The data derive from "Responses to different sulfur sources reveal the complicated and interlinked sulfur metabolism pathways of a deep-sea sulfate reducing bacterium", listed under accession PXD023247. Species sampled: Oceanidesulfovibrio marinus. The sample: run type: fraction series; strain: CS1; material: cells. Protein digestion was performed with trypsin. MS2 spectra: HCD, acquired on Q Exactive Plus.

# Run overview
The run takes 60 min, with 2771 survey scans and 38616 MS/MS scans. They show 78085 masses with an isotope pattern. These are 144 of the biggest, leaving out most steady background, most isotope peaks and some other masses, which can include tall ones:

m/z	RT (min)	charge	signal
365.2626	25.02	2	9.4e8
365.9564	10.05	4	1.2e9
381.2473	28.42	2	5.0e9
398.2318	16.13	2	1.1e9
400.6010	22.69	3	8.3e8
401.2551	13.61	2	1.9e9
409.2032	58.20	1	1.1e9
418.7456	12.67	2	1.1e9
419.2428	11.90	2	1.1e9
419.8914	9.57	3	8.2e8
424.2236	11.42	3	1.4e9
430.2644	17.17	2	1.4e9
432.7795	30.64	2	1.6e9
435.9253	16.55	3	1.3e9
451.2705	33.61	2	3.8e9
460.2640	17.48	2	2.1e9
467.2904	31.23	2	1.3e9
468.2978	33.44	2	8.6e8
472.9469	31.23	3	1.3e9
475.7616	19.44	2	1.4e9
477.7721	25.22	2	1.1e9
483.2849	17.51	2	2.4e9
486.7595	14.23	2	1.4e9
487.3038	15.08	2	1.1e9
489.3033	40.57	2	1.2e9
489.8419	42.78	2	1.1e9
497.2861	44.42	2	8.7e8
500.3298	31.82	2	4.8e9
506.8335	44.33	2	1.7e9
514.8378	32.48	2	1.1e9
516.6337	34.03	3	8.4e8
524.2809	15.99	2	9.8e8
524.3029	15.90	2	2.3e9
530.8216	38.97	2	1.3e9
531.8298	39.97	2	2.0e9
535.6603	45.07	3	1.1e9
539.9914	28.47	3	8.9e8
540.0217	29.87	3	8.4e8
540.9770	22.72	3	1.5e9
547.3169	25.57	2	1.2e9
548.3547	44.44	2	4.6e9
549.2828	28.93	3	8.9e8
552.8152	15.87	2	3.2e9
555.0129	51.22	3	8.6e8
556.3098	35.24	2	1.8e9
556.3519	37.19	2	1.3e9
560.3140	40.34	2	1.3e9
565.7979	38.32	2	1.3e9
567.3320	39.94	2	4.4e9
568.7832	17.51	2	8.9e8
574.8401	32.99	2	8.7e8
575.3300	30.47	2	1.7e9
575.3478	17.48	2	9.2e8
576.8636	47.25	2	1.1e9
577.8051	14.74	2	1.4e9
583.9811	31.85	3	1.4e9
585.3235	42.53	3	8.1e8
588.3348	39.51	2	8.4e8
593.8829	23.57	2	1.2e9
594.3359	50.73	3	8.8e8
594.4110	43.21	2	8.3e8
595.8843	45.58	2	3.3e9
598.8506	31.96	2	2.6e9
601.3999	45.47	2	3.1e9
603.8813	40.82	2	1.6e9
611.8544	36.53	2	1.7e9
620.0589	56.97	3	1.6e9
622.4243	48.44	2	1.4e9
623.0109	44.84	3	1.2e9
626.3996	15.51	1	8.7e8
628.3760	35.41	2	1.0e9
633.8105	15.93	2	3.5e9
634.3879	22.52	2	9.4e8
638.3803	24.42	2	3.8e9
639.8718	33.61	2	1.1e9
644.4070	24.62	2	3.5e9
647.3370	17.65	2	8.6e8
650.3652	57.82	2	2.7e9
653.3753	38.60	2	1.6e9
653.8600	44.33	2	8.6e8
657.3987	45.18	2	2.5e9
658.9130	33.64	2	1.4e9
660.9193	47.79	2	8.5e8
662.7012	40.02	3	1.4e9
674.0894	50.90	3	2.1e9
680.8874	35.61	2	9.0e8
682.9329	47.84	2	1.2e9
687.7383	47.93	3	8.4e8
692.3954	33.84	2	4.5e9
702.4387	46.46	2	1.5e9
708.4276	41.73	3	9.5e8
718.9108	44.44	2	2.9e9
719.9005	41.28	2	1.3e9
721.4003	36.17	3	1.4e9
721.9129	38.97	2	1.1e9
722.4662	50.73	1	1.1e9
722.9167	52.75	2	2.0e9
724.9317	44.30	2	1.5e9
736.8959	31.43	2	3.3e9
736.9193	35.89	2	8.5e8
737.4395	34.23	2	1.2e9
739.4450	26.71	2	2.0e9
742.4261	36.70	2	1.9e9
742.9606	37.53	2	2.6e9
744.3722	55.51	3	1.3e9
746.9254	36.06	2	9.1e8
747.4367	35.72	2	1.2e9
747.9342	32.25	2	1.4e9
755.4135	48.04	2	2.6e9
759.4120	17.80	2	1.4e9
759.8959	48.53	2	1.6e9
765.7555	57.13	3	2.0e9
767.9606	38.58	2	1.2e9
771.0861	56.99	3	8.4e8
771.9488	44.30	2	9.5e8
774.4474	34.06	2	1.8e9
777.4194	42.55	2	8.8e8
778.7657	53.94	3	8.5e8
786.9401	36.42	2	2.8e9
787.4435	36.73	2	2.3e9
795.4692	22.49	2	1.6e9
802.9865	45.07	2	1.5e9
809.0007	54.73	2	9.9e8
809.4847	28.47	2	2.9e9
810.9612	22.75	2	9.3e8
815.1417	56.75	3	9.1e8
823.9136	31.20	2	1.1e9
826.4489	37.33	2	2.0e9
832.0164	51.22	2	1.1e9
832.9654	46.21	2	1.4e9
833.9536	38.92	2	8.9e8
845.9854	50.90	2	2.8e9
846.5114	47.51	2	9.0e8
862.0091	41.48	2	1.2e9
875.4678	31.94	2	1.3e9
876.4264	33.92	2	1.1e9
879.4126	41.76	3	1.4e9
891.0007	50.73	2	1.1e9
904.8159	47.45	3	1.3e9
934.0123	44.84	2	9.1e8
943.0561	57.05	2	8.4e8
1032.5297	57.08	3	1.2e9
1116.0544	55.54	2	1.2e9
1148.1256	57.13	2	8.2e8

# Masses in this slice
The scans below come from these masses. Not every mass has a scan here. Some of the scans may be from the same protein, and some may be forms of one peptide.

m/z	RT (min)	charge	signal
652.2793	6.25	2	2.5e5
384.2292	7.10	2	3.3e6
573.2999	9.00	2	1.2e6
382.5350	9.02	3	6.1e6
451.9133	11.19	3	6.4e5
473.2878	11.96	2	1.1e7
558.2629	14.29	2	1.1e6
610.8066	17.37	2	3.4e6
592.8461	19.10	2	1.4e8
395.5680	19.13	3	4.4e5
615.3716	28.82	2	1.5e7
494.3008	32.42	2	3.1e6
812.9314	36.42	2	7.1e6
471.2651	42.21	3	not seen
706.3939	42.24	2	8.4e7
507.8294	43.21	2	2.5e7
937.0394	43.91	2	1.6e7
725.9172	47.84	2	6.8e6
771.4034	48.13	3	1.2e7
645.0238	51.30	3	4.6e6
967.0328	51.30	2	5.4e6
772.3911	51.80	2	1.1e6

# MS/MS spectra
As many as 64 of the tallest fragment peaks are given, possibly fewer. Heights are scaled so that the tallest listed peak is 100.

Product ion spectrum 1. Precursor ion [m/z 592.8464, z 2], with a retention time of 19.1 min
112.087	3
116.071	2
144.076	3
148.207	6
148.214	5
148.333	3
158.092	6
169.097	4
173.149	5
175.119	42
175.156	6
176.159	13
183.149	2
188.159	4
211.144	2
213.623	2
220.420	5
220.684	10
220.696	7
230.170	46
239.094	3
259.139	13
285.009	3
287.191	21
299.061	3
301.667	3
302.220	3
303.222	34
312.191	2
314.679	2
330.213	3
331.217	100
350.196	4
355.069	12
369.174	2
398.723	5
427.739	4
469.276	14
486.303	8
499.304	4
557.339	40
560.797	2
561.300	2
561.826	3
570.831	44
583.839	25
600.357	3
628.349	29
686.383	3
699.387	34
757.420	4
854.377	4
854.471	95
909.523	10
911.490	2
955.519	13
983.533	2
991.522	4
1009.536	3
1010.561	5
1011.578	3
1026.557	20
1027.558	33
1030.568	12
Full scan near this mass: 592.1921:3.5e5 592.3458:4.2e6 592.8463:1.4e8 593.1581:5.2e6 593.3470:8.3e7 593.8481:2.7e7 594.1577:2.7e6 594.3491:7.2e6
Fragment annotation: 112.087 -> imm(R-NH3); 158.092 -> y(1)-NH3; 169.097 -> PA internal; 175.119 -> y(1); 183.149 -> PL-CO internal; 211.144 -> PL internal; 230.170 -> whole tag; 259.139 -> y(2)-NH3; 303.222 -> a(1); 312.191 -> PLT internal; 331.217 -> b(1); 369.174 -> PAEA internal; 427.739 -> y(8)²⁺; 469.276 -> y(4)-NH3; 486.303 -> y(4); 499.304 -> b(3); 557.339 -> y(5); 583.839 -> prec-H2O²⁺; 600.357 -> a(4); 628.349 -> b(4); 686.383 -> y(6); 699.387 -> b(5); 757.420 -> y(7); 854.471 -> y(8); 909.523 -> b(7); 1010.561 -> b(8)
Match: (tmt)-TPAEAPLTR
Match probability: 0.99
Protein: histidine kinase (DQK91_09885, A0A6P1ZHZ1)

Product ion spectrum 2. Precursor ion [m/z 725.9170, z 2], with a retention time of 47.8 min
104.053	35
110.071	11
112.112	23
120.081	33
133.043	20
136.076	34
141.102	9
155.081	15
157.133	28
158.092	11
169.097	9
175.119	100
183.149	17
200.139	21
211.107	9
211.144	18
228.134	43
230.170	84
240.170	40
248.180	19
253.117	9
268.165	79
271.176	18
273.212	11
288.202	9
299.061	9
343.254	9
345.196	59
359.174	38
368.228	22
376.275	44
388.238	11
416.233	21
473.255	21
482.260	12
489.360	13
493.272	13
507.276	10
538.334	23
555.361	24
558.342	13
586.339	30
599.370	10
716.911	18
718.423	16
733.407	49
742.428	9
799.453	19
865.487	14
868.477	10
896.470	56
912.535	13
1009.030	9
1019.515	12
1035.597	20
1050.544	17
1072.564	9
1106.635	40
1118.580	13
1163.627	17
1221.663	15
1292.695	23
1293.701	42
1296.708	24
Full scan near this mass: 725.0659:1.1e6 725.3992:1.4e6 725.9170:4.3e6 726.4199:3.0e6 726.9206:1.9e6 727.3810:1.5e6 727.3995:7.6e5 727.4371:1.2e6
Fragment annotation: 120.081 -> imm(F); 136.076 -> imm(Y); 155.081 -> PG internal; 158.092 -> y(1)-NH3; 175.119 -> y(1); 230.170 -> whole tag; 268.165 -> PGI internal; 271.176 -> y(2)-NH3; 288.202 -> y(2); 345.196 -> b(1); 388.238 -> a(2); 416.233 -> b(2); 473.255 -> b(3); 538.334 -> y(5)-NH3; 555.361 -> y(5); 558.342 -> a(4); 586.339 -> b(4); 716.911 -> prec-H2O²⁺; 718.423 -> y(6); 733.407 -> b(5); 865.487 -> y(7); 868.477 -> a(6); 896.470 -> b(6); 1035.597 -> y(9); 1050.544 -> b(8); 1106.635 -> y(10); 1163.627 -> b(9)
Match: (tmt)-DAGLFYPGIIR
Match probability: 0.99
Protein: Transcriptional regulator, IclR family protein (E8L03_12635, A0ABX6NHM0)

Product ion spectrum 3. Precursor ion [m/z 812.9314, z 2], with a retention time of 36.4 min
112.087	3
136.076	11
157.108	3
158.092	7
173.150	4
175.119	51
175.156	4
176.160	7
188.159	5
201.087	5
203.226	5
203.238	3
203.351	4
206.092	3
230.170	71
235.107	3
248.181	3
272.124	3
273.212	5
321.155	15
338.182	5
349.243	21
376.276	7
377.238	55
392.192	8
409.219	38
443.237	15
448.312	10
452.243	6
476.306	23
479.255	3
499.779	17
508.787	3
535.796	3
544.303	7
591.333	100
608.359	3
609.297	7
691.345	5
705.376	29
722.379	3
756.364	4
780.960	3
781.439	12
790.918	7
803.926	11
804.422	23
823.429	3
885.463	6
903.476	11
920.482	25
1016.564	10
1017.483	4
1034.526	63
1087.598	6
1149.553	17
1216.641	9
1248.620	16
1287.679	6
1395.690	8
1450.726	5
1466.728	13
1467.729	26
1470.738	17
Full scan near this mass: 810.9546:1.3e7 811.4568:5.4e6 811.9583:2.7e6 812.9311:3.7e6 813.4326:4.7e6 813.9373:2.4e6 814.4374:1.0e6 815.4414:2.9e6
Fragment annotation: 112.087 -> imm(R-NH3); 136.076 -> imm(Y); 157.108 -> y(1)-H2O; 158.092 -> y(1)-NH3; 175.119 -> y(1); 201.087 -> AE internal; 230.170 -> whole tag; 235.107 -> AY internal; 272.124 -> AEA internal; 321.155 -> y(2)-NH3; 338.182 -> y(2); 349.243 -> a(1); 377.238 -> b(1); 392.192 -> y(3)-NH3; 409.219 -> y(3); 448.312 -> a(2); 476.306 -> b(2); 591.333 -> b(3); 609.297 -> y(5); 705.376 -> b(4); 722.379 -> y(6); 803.926 -> prec-H2O²⁺; 804.422 -> prec-NH3²⁺; 823.429 -> y(7); 885.463 -> b(6)-H2O; 903.476 -> b(6); 920.482 -> y(8); 1016.564 -> b(7); 1034.526 -> y(9); 1087.598 -> b(8); 1149.553 -> y(10); 1216.641 -> b(9); 1248.620 -> y(11); 1287.679 -> b(10)
Match: (tmt)-FVDNPTIAEAYR
Match probability: 0.99
Protein: DUF721 domain-containing protein (DQK91_04375, A0A6P1ZNK8)

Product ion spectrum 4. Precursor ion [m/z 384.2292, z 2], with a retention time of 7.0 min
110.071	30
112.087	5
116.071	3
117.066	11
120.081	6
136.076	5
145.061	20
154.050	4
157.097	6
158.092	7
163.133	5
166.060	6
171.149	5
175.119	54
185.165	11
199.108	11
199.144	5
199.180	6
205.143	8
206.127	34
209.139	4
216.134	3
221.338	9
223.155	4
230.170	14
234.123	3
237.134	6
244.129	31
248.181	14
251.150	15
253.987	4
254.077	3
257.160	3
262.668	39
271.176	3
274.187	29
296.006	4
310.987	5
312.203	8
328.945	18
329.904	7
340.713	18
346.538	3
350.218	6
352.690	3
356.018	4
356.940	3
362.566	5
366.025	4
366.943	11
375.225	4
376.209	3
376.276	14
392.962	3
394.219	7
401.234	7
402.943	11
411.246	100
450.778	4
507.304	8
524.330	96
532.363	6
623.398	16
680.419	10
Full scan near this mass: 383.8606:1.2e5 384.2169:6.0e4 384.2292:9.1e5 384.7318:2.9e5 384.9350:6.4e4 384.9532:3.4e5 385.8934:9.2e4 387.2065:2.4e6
Fragment annotation: 110.071 -> imm(H); 112.087 -> imm(R-NH3); 117.066 -> a(2); 145.061 -> b(2); 157.097 -> GV internal; 158.092 -> y(1)-NH3; 175.119 -> y(1); 209.139 -> HV-CO internal; 216.134 -> a(3); 223.155 -> IH-CO internal; 237.134 -> HV internal; 244.129 -> b(3); 251.150 -> IH internal; 257.160 -> y(2)-NH3; 262.668 -> y(4)²⁺; 274.187 -> y(2); 312.203 -> y(5)²⁺; 340.713 -> y(6)²⁺; 350.218 -> VIH internal; 375.225 -> prec-H2O²⁺; 394.219 -> y(3)-NH3; 411.246 -> y(3); 507.304 -> y(4)-NH3; 524.330 -> y(4); 623.398 -> y(5); 680.419 -> y(6)
Match: SGVIHVR
Match probability: 0.99
Protein: histidine kinase (DQK91_09885, A0A6P1ZHZ1)

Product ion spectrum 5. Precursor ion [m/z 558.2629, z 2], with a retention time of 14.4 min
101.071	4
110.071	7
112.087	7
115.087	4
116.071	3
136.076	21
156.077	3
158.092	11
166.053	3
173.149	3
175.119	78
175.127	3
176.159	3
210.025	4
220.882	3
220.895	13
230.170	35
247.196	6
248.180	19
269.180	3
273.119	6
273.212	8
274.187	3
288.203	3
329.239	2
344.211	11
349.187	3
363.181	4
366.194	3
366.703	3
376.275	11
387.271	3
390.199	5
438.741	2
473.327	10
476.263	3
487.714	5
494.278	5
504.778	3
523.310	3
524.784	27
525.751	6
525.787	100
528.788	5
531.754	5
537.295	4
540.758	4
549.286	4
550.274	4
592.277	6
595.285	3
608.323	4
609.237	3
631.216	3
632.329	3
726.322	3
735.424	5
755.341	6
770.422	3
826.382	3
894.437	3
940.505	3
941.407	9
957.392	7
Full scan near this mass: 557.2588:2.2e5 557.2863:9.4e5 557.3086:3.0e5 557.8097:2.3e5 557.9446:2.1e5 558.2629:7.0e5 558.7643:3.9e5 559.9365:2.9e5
Fragment annotation: 112.087 -> imm(R-NH3); 136.076 -> imm(Y); 158.092 -> y(1)-NH3; 175.119 -> y(1); 230.170 -> whole tag; 273.119 -> y(2)-NH3; 390.199 -> b(1); 592.277 -> b(3); 595.285 -> y(5); 726.322 -> y(6); 755.341 -> b(4); 826.382 -> b(5); 941.407 -> b(6)
Match: (tmt)-C(cam)MAYADR
Match probability: 0.98
Protein: histidine kinase (DQK91_09885, A0A6P1ZHZ1)

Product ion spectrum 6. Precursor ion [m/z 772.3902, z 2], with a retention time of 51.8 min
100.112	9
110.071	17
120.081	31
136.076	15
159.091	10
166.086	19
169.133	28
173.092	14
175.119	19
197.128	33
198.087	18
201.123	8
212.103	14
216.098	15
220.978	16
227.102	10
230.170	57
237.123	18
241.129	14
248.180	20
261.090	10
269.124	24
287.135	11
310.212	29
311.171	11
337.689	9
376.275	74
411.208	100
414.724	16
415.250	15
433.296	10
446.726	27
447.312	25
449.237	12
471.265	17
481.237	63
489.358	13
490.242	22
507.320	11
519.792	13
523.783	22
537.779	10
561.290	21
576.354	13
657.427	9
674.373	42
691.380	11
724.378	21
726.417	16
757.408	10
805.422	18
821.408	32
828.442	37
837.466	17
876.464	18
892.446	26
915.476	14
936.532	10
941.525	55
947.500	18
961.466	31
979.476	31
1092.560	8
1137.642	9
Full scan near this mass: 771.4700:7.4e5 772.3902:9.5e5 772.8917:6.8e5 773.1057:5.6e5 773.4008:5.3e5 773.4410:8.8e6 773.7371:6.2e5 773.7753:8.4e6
Fragment annotation: 120.081 -> imm(F); 166.086 -> y(1); 230.170 -> whole tag; 237.123 -> y(2); 561.290 -> b(3); 674.373 -> b(4); 757.408 -> b(5)-CH4SO; 821.408 -> b(5); 828.442 -> b(6)-CH4SO; 892.446 -> b(6); 915.476 -> b(7)-CH4SO; 961.466 -> b(7)-H2O; 979.476 -> b(7); 1092.560 -> b(8)
Match: (tmt)-MAELM(ox)ASLGGTAF
Match probability: 0.99
Protein: 2-oxoglutarate oxidoreductase (DQK91_04190, A0A6P1ZN89)

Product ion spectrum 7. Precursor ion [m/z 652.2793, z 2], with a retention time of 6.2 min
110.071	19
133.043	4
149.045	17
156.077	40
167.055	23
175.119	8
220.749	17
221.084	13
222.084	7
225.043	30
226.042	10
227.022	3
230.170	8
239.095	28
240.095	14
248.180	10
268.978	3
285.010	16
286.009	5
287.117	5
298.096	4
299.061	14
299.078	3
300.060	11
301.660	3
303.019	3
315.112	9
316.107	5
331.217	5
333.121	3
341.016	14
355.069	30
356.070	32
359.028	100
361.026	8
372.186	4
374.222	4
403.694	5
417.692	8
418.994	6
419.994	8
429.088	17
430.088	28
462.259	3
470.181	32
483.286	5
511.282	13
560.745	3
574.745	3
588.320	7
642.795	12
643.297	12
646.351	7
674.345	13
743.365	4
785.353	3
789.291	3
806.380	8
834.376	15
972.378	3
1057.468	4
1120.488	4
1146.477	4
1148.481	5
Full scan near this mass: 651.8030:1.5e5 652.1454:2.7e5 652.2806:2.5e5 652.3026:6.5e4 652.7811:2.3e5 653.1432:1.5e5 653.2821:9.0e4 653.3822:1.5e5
Fragment annotation: 110.071 -> imm(H); 133.043 -> imm(C(cam)); 156.077 -> y(1); 230.170 -> whole tag; 298.096 -> y(2)-H2O; 315.112 -> C(cam)PG internal; 316.107 -> y(2); 374.222 -> b(2); 417.692 -> b(5)²⁺; 470.181 -> y(4); 483.286 -> a(3); 511.282 -> b(3); 574.745 -> b(8)²⁺; 646.351 -> a(4); 674.345 -> b(4); 806.380 -> a(5); 834.376 -> b(5); 1120.488 -> a(8); 1148.481 -> b(8)
Match: (tmt)-GSHYC(cam)PGC(cam)H
Match probability: 0.99
Protein: 2-oxoglutarate oxidoreductase (DQK91_04190, A0A6P1ZN89)

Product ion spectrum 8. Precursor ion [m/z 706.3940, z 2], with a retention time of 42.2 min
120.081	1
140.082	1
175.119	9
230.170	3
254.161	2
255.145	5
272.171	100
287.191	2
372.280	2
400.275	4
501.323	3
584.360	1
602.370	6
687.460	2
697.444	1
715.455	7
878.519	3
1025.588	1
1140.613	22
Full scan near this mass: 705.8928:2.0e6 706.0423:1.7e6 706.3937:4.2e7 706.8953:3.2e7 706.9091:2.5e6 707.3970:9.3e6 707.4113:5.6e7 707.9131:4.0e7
Fragment annotation: 120.081 -> imm(F); 175.119 -> y(1); 230.170 -> whole tag; 254.161 -> y(2)-H2O; 255.145 -> y(2)-NH3; 272.171 -> y(2); 287.191 -> b(1); 372.280 -> a(2); 400.275 -> b(2); 501.323 -> b(3); 584.360 -> b(4)-H2O; 602.370 -> b(4); 687.460 -> a(5); 697.444 -> b(5)-H2O; 715.455 -> b(5); 878.519 -> b(6); 1025.588 -> b(7); 1140.613 -> b(8)
Match: (tmt)-GITTIYFDPR
Match probability: 0.99
Protein: Uncharacterized protein (DQK91_06875, A0A6P1ZLS8)

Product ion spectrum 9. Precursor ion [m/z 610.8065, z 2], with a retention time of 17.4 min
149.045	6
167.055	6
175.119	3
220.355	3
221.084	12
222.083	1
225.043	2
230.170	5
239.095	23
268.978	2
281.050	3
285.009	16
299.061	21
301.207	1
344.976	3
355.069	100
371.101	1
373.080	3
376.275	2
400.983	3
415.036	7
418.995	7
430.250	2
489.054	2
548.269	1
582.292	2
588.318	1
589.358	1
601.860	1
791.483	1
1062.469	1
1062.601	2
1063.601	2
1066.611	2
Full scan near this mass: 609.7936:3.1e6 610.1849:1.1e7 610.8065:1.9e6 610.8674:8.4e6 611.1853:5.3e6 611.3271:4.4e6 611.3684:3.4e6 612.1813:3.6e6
Fragment annotation: 175.119 -> y(1); 230.170 -> whole tag; 548.269 -> b(3)
Match: (tmt)-SAC(cam)PTNWR
Match probability: 0.30
Close rivals: anything else 0.70
Protein: 2-oxoglutarate oxidoreductase (DQK91_04190, A0A6P1ZN89), if the peptide is right

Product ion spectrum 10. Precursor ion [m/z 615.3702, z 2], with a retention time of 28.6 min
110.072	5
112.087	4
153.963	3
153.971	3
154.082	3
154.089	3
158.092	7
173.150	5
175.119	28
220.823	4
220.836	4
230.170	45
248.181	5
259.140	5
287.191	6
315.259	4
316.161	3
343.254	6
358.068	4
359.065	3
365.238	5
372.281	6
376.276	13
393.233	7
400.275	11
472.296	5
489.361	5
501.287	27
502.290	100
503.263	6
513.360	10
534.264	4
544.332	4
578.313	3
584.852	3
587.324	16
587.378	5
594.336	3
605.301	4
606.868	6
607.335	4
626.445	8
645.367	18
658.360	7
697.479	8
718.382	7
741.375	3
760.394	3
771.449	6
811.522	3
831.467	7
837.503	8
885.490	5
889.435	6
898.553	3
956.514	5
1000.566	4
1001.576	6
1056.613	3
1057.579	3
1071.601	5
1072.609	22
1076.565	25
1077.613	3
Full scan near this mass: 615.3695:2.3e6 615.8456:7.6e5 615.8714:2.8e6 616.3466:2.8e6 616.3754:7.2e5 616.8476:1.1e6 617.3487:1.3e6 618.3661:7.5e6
Fragment annotation: 230.170 -> whole tag; 365.238 -> a(1); 376.276 -> y(1); 393.233 -> b(1); 489.361 -> y(2); 578.313 -> b(4); 741.375 -> b(5); 837.503 -> y(6)
Match: (tmt)-YGGAYLK(tmt)
Match probability: 0.90
Protein: NAD(P)/FAD-dependent oxidoreductase (E8L03_11200, A0ABX6NGR4)

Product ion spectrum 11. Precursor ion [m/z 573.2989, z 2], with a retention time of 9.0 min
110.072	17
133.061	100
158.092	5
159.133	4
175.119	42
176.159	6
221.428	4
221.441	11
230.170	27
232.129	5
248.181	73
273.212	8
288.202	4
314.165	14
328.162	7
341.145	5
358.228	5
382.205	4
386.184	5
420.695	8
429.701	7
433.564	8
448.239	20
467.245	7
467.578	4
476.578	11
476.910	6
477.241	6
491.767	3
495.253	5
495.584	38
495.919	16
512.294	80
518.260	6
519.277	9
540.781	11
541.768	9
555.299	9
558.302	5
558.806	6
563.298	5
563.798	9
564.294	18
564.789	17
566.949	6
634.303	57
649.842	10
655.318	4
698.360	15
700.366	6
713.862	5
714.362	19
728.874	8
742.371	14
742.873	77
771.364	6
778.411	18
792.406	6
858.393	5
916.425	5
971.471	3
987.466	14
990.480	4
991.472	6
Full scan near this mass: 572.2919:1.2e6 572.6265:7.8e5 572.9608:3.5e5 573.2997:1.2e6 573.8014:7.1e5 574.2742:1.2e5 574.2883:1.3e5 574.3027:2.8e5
Fragment annotation: 110.072 -> imm(H); 158.092 -> y(1)-NH3; 175.119 -> y(1); 230.170 -> whole tag; 288.202 -> y(2); 314.165 -> y(5)²⁺; 386.184 -> b(4)²⁺; 420.695 -> b(5)-H2O²⁺; 429.701 -> b(5)²⁺; 448.239 -> b(1); 477.241 -> b(6)-H2O²⁺; 512.294 -> y(4); 519.277 -> b(2); 564.294 -> prec-H2O²⁺; 564.789 -> prec-NH3²⁺; 634.303 -> b(3); 698.360 -> y(6); 771.364 -> b(4); 858.393 -> b(5); 971.471 -> b(6)
Match: (tmt)-W(diox)ADHSLR
Match probability: 0.90
Protein: Uncharacterized protein (DQK91_06875, A0A6P1ZLS8)

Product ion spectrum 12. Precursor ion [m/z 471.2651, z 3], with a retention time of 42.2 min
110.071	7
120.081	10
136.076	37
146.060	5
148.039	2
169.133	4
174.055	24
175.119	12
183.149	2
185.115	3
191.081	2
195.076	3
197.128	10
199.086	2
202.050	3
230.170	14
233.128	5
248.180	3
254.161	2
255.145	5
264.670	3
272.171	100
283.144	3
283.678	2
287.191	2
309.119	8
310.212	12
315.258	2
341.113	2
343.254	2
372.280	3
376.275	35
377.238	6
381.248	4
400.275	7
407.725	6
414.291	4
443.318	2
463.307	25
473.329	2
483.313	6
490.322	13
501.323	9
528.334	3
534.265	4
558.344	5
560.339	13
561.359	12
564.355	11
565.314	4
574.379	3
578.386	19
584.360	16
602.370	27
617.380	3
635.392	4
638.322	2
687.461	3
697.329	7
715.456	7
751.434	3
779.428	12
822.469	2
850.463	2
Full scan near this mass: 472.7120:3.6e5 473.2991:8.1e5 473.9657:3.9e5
The same neutral mass as scan 8, at another charge and at about the same time. The peaks in common include that scan's b(1), b(2), b(3), b(4), b(5), y(1) and y(2).
Fragment annotation: 120.081 -> imm(F); 136.076 -> imm(Y); 175.119 -> y(1); 230.170 -> whole tag; 254.161 -> y(2)-H2O; 255.145 -> y(2)-NH3; 272.171 -> y(2); 287.191 -> b(1); 372.280 -> a(2); 400.275 -> b(2); 473.329 -> a(3); 483.313 -> b(3)-H2O; 501.323 -> b(3); 534.265 -> y(4); 574.379 -> a(4); 584.360 -> b(4)-H2O; 602.370 -> b(4); 687.461 -> a(5); 697.329 -> y(5); 715.456 -> b(5)
Match: (tmt)-GITTIYFDPR
Match probability: 0.99
Protein: Uncharacterized protein (DQK91_06875, A0A6P1ZLS8)

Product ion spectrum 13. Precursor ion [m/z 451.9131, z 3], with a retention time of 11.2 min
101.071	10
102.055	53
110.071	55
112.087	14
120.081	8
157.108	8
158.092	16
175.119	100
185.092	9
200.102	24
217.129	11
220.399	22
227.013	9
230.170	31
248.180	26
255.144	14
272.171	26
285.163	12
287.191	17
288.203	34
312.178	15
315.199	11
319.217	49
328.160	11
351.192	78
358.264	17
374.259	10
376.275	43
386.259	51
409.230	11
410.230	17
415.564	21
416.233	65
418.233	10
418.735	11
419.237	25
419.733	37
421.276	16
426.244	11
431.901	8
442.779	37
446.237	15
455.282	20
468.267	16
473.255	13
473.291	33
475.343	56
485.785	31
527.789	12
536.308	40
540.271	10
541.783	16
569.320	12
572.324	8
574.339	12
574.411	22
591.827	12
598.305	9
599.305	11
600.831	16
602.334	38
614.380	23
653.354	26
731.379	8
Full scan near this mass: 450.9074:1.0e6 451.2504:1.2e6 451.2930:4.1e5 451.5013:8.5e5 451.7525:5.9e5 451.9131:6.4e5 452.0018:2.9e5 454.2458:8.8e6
Fragment annotation: 102.055 -> imm(E); 110.071 -> imm(H); 112.087 -> imm(R-NH3); 157.108 -> y(1)-H2O; 158.092 -> y(1)-NH3; 175.119 -> y(1); 230.170 -> whole tag; 255.144 -> y(2)-NH3; 272.171 -> y(2); 285.163 -> b(3)-NH3²⁺; 351.192 -> b(4)²⁺; 409.230 -> y(3); 446.237 -> prec-NH3³⁺; 473.255 -> b(6)²⁺; 540.271 -> y(4); 541.783 -> b(7)²⁺; 569.320 -> b(3)-NH3; 653.354 -> y(5)
Match: (tmt)-AREDLMHPR
Match probability: 0.99
Protein: Uracil permease (DQK91_11475, A0A6P1ZGP3)

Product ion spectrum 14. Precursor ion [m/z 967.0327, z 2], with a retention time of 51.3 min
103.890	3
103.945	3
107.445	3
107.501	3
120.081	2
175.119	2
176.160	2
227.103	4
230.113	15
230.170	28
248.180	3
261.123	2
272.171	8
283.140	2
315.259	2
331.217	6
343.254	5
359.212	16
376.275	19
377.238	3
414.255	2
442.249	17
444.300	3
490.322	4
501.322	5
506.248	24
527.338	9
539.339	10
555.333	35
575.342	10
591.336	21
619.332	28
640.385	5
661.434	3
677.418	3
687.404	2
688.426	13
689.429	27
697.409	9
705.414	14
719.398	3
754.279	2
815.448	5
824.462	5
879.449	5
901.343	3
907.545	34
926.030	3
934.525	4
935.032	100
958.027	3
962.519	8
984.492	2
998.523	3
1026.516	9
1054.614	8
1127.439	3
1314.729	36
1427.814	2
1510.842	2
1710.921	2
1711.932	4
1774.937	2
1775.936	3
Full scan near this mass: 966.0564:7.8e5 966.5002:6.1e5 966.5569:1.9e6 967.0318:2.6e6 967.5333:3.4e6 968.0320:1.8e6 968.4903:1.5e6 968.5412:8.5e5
Fragment annotation: 120.081 -> imm(F); 230.170 -> whole tag; 331.217 -> a(1); 359.212 -> b(1); 376.275 -> y(1); 442.249 -> b(2)-CH4SO; 506.248 -> b(2); 539.339 -> y(2); 555.333 -> b(3)-CH4SO; 591.336 -> a(3); 619.332 -> b(3); 640.385 -> y(3); 697.409 -> y(4); 815.448 -> b(5)-CH4SO; 879.449 -> b(5); 907.545 -> y(6); 935.032 -> prec-CH4SO²⁺; 958.027 -> prec-H2O²⁺; 962.519 -> b(6)-CH4SO; 998.523 -> a(6); 1026.516 -> b(6); 1054.614 -> y(7); 1314.729 -> y(9); 1427.814 -> y(10); 1510.842 -> y(11)-CH4SO
Match: (tmt)-EM(ox)IPYFPLGTYK(tmt)
Match probability: 0.99
Protein: 2-oxoglutarate oxidoreductase (DQK91_04190, A0A6P1ZN89)

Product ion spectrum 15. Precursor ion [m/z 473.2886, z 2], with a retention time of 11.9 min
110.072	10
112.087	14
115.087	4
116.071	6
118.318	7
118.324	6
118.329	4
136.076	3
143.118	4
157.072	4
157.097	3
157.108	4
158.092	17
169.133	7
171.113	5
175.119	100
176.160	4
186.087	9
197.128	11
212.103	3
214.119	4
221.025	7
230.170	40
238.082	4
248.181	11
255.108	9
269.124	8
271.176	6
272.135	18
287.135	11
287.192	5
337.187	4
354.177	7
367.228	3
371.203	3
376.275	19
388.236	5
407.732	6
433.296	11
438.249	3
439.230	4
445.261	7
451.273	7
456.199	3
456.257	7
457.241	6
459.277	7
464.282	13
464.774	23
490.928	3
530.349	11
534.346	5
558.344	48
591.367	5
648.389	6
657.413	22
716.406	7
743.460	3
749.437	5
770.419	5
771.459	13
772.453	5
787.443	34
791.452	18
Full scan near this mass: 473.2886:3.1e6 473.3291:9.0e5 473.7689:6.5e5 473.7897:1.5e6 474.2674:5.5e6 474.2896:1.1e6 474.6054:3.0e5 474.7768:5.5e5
Fragment annotation: 112.087 -> imm(R-NH3); 143.118 -> GI-CO internal; 157.108 -> y(1)-H2O; 158.092 -> y(1)-NH3; 171.113 -> GI internal; 175.119 -> y(1); 214.119 -> VN internal; 230.170 -> whole tag; 272.135 -> y(2)-NH3; 287.192 -> b(1); 371.203 -> y(3)-NH3; 388.236 -> b(2); 445.261 -> b(3); 464.282 -> prec-H2O²⁺; 464.774 -> prec-NH3²⁺; 530.349 -> a(4); 558.344 -> b(4); 657.413 -> b(5); 743.460 -> a(6); 771.459 -> b(6)
Match: (tmt)-GTGIVNR
Match probability: 0.98
Protein: Uracil permease (DQK91_11475, A0A6P1ZGP3)

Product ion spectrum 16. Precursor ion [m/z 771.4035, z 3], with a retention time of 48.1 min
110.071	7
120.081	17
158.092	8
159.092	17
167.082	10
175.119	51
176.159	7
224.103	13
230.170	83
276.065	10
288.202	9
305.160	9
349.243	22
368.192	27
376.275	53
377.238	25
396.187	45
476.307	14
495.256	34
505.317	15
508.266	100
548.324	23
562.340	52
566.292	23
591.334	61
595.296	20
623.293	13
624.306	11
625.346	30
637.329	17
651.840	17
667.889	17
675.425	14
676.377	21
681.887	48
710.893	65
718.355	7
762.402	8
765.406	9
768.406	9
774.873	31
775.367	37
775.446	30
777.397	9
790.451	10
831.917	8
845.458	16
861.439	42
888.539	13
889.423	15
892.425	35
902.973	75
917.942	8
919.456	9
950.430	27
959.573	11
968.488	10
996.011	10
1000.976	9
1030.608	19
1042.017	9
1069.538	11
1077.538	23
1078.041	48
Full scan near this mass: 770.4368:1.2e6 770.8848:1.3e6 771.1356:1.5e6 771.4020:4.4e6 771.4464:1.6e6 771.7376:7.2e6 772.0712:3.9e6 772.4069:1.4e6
Fragment annotation: 120.081 -> imm(F); 158.092 -> y(1)-NH3; 159.092 -> imm(W); 175.119 -> y(1); 230.170 -> whole tag; 305.160 -> y(2)-NH3; 349.243 -> a(1); 377.238 -> b(1); 476.307 -> b(2); 508.266 -> y(3); 591.334 -> b(3); 623.293 -> y(4); 625.346 -> b(7)²⁺; 681.887 -> b(8)²⁺; 710.893 -> y(9)²⁺; 765.406 -> prec-H2O³⁺; 768.406 -> y(10)²⁺; 777.397 -> b(5); 845.458 -> b(11)²⁺; 861.439 -> y(12)²⁺; 892.425 -> b(6); 902.973 -> b(12)²⁺; 950.430 -> y(7); 968.488 -> y(14)²⁺; 996.011 -> b(13)²⁺; 1069.538 -> b(14)²⁺
Match: (tmt)-FVDGEDK(tmt)LPTEDWFR
Match probability: 0.99
Protein: Uncharacterized protein (DQK91_06875, A0A6P1ZLS8)

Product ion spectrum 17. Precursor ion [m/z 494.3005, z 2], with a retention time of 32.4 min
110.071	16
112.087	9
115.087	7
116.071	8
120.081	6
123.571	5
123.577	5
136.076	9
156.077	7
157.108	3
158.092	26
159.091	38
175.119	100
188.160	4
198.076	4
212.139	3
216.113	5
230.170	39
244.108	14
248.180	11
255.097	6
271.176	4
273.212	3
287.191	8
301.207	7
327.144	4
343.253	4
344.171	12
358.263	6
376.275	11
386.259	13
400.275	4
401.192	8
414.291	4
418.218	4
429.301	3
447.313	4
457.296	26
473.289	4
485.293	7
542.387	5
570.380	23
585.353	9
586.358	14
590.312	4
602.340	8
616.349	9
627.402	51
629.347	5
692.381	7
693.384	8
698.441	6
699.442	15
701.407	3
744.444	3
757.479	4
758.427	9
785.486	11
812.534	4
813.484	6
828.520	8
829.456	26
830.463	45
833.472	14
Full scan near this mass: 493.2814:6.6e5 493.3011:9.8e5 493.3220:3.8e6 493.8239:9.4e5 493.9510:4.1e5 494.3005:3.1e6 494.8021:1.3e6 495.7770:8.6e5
Fragment annotation: 112.087 -> imm(R-NH3); 157.108 -> y(1)-H2O; 158.092 -> y(1)-NH3; 159.091 -> imm(W); 175.119 -> y(1); 216.113 -> GW-CO internal; 230.170 -> whole tag; 244.108 -> GW internal; 287.191 -> b(1); 344.171 -> y(2)-NH3; 358.263 -> a(2); 386.259 -> b(2); 401.192 -> y(3)-NH3; 418.218 -> y(3); 429.301 -> a(3); 457.296 -> b(3); 485.293 -> prec-H2O²⁺; 542.387 -> a(4); 570.380 -> b(4); 602.340 -> y(5); 627.402 -> b(5); 701.407 -> y(6); 785.486 -> a(6); 813.484 -> b(6)
Match: (tmt)-GVALGWR
Match probability: 0.99
Protein: PEP-utilising enzyme mobile domain-containing protein (DQK91_17810, A0A6P1ZCW1)

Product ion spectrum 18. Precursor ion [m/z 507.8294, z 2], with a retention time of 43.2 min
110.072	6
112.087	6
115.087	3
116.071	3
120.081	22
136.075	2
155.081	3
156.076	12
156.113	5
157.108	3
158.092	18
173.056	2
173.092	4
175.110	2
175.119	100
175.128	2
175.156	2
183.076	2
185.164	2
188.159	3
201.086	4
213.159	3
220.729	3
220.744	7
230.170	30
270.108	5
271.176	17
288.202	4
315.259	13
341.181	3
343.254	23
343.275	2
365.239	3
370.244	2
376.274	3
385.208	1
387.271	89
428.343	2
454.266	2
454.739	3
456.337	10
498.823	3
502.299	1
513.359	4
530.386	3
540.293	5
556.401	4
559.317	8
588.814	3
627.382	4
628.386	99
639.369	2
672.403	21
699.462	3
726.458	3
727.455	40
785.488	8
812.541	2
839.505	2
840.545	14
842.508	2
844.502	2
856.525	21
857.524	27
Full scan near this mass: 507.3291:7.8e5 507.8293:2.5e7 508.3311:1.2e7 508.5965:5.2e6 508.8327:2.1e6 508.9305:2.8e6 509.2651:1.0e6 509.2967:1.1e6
Fragment annotation: 112.087 -> imm(R-NH3); 157.108 -> y(1)-H2O; 158.092 -> y(1)-NH3; 173.056 -> GD internal; 175.119 -> y(1); 185.164 -> VL-CO internal; 213.159 -> VL internal; 230.170 -> whole tag; 271.176 -> y(2)-NH3; 288.202 -> y(2); 315.259 -> a(1); 343.254 -> b(1); 370.244 -> y(3)-NH3; 385.208 -> LGDV internal; 387.271 -> y(3); 428.343 -> a(2); 456.337 -> b(2); 498.823 -> prec-H2O²⁺; 502.299 -> y(4); 513.359 -> b(3); 559.317 -> y(5); 628.386 -> b(4); 672.403 -> y(6); 699.462 -> a(5); 727.455 -> b(5); 812.541 -> a(6); 840.545 -> b(6)
Match: (tmt)-LLGDVLR
Match probability: 0.99
Protein: TetR/AcrR family transcriptional regulator (DQK91_10740, A0A6P1ZIU5)

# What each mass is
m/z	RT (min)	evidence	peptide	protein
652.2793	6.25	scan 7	(tmt)-GSHYC(cam)PGC(cam)H	2-oxoglutarate oxidoreductase (A0A6P1ZN89)
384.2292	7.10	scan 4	SGVIHVR	histidine kinase (A0A6P1ZHZ1)
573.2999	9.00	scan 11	(tmt)-W(diox)ADHSLR	Uncharacterized protein (A0A6P1ZLS8)
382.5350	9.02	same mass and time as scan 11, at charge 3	(tmt)-W(diox)ADHSLR	Uncharacterized protein (A0A6P1ZLS8)
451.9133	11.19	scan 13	(tmt)-AREDLMHPR	Uracil permease (A0A6P1ZGP3)
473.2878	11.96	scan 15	(tmt)-GTGIVNR	Uracil permease (A0A6P1ZGP3)
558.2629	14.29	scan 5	(tmt)-C(cam)MAYADR	histidine kinase (A0A6P1ZHZ1)
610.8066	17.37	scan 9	(tmt)-SAC(cam)PTNWR (only a guess)	2-oxoglutarate oxidoreductase (A0A6P1ZN89), if the peptide is right
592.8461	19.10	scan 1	(tmt)-TPAEAPLTR	histidine kinase (A0A6P1ZHZ1)
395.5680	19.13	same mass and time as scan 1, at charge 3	(tmt)-TPAEAPLTR	histidine kinase (A0A6P1ZHZ1)
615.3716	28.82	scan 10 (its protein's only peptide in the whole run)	(tmt)-YGGAYLK(tmt)	NAD(P)/FAD-dependent oxidoreductase (A0ABX6NGR4) (rests on one peptide)
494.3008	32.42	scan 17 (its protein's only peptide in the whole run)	(tmt)-GVALGWR	PEP-utilising enzyme mobile domain-containing protein (A0A6P1ZCW1) (rests on one peptide)
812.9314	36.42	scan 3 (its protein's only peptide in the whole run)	(tmt)-FVDNPTIAEAYR	DUF721 domain-containing protein (A0A6P1ZNK8) (rests on one peptide)
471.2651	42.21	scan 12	(tmt)-GITTIYFDPR	Uncharacterized protein (A0A6P1ZLS8)
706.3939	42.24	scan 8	(tmt)-GITTIYFDPR	Uncharacterized protein (A0A6P1ZLS8)
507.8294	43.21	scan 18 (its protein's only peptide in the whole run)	(tmt)-LLGDVLR	TetR/AcrR family transcriptional regulator (A0A6P1ZIU5) (rests on one peptide)
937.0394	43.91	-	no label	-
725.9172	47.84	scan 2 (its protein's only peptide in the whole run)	(tmt)-DAGLFYPGIIR	Transcriptional regulator, IclR family protein (A0ABX6NHM0) (rests on one peptide)
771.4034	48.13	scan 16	(tmt)-FVDGEDK(tmt)LPTEDWFR	Uncharacterized protein (A0A6P1ZLS8)
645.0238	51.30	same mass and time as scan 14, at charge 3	(tmt)-EM(ox)IPYFPLGTYK(tmt)	2-oxoglutarate oxidoreductase (A0A6P1ZN89)
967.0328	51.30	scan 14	(tmt)-EM(ox)IPYFPLGTYK(tmt)	2-oxoglutarate oxidoreductase (A0A6P1ZN89)
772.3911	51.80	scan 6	(tmt)-MAELM(ox)ASLGGTAF	2-oxoglutarate oxidoreductase (A0A6P1ZN89)

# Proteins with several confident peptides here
- Scans 1, 4 and 5: 3 peptides of histidine kinase (DQK91_09885, A0A6P1ZHZ1). These scans cover residues 17-25, 111-117 and 283-289 of its 403 residues.
- Scans 6, 7 and 14: 3 peptides of 2-oxoglutarate oxidoreductase (DQK91_04190, A0A6P1ZN89). These scans cover residues 20-28, 165-177 and 236-247 of its 250 residues. Scan 9 may belong here too.
- Scans 8, 11, 12 and 16: 3 peptides of Uncharacterized protein (DQK91_06875, A0A6P1ZLS8). These scans cover residues 89-103, 195-201 and 227-236 of its 340 residues.
- Scans 13 and 15: 2 peptides of Uracil permease (DQK91_11475, A0A6P1ZGP3). These scans cover residues 107-113 and 354-362 of its 418 residues.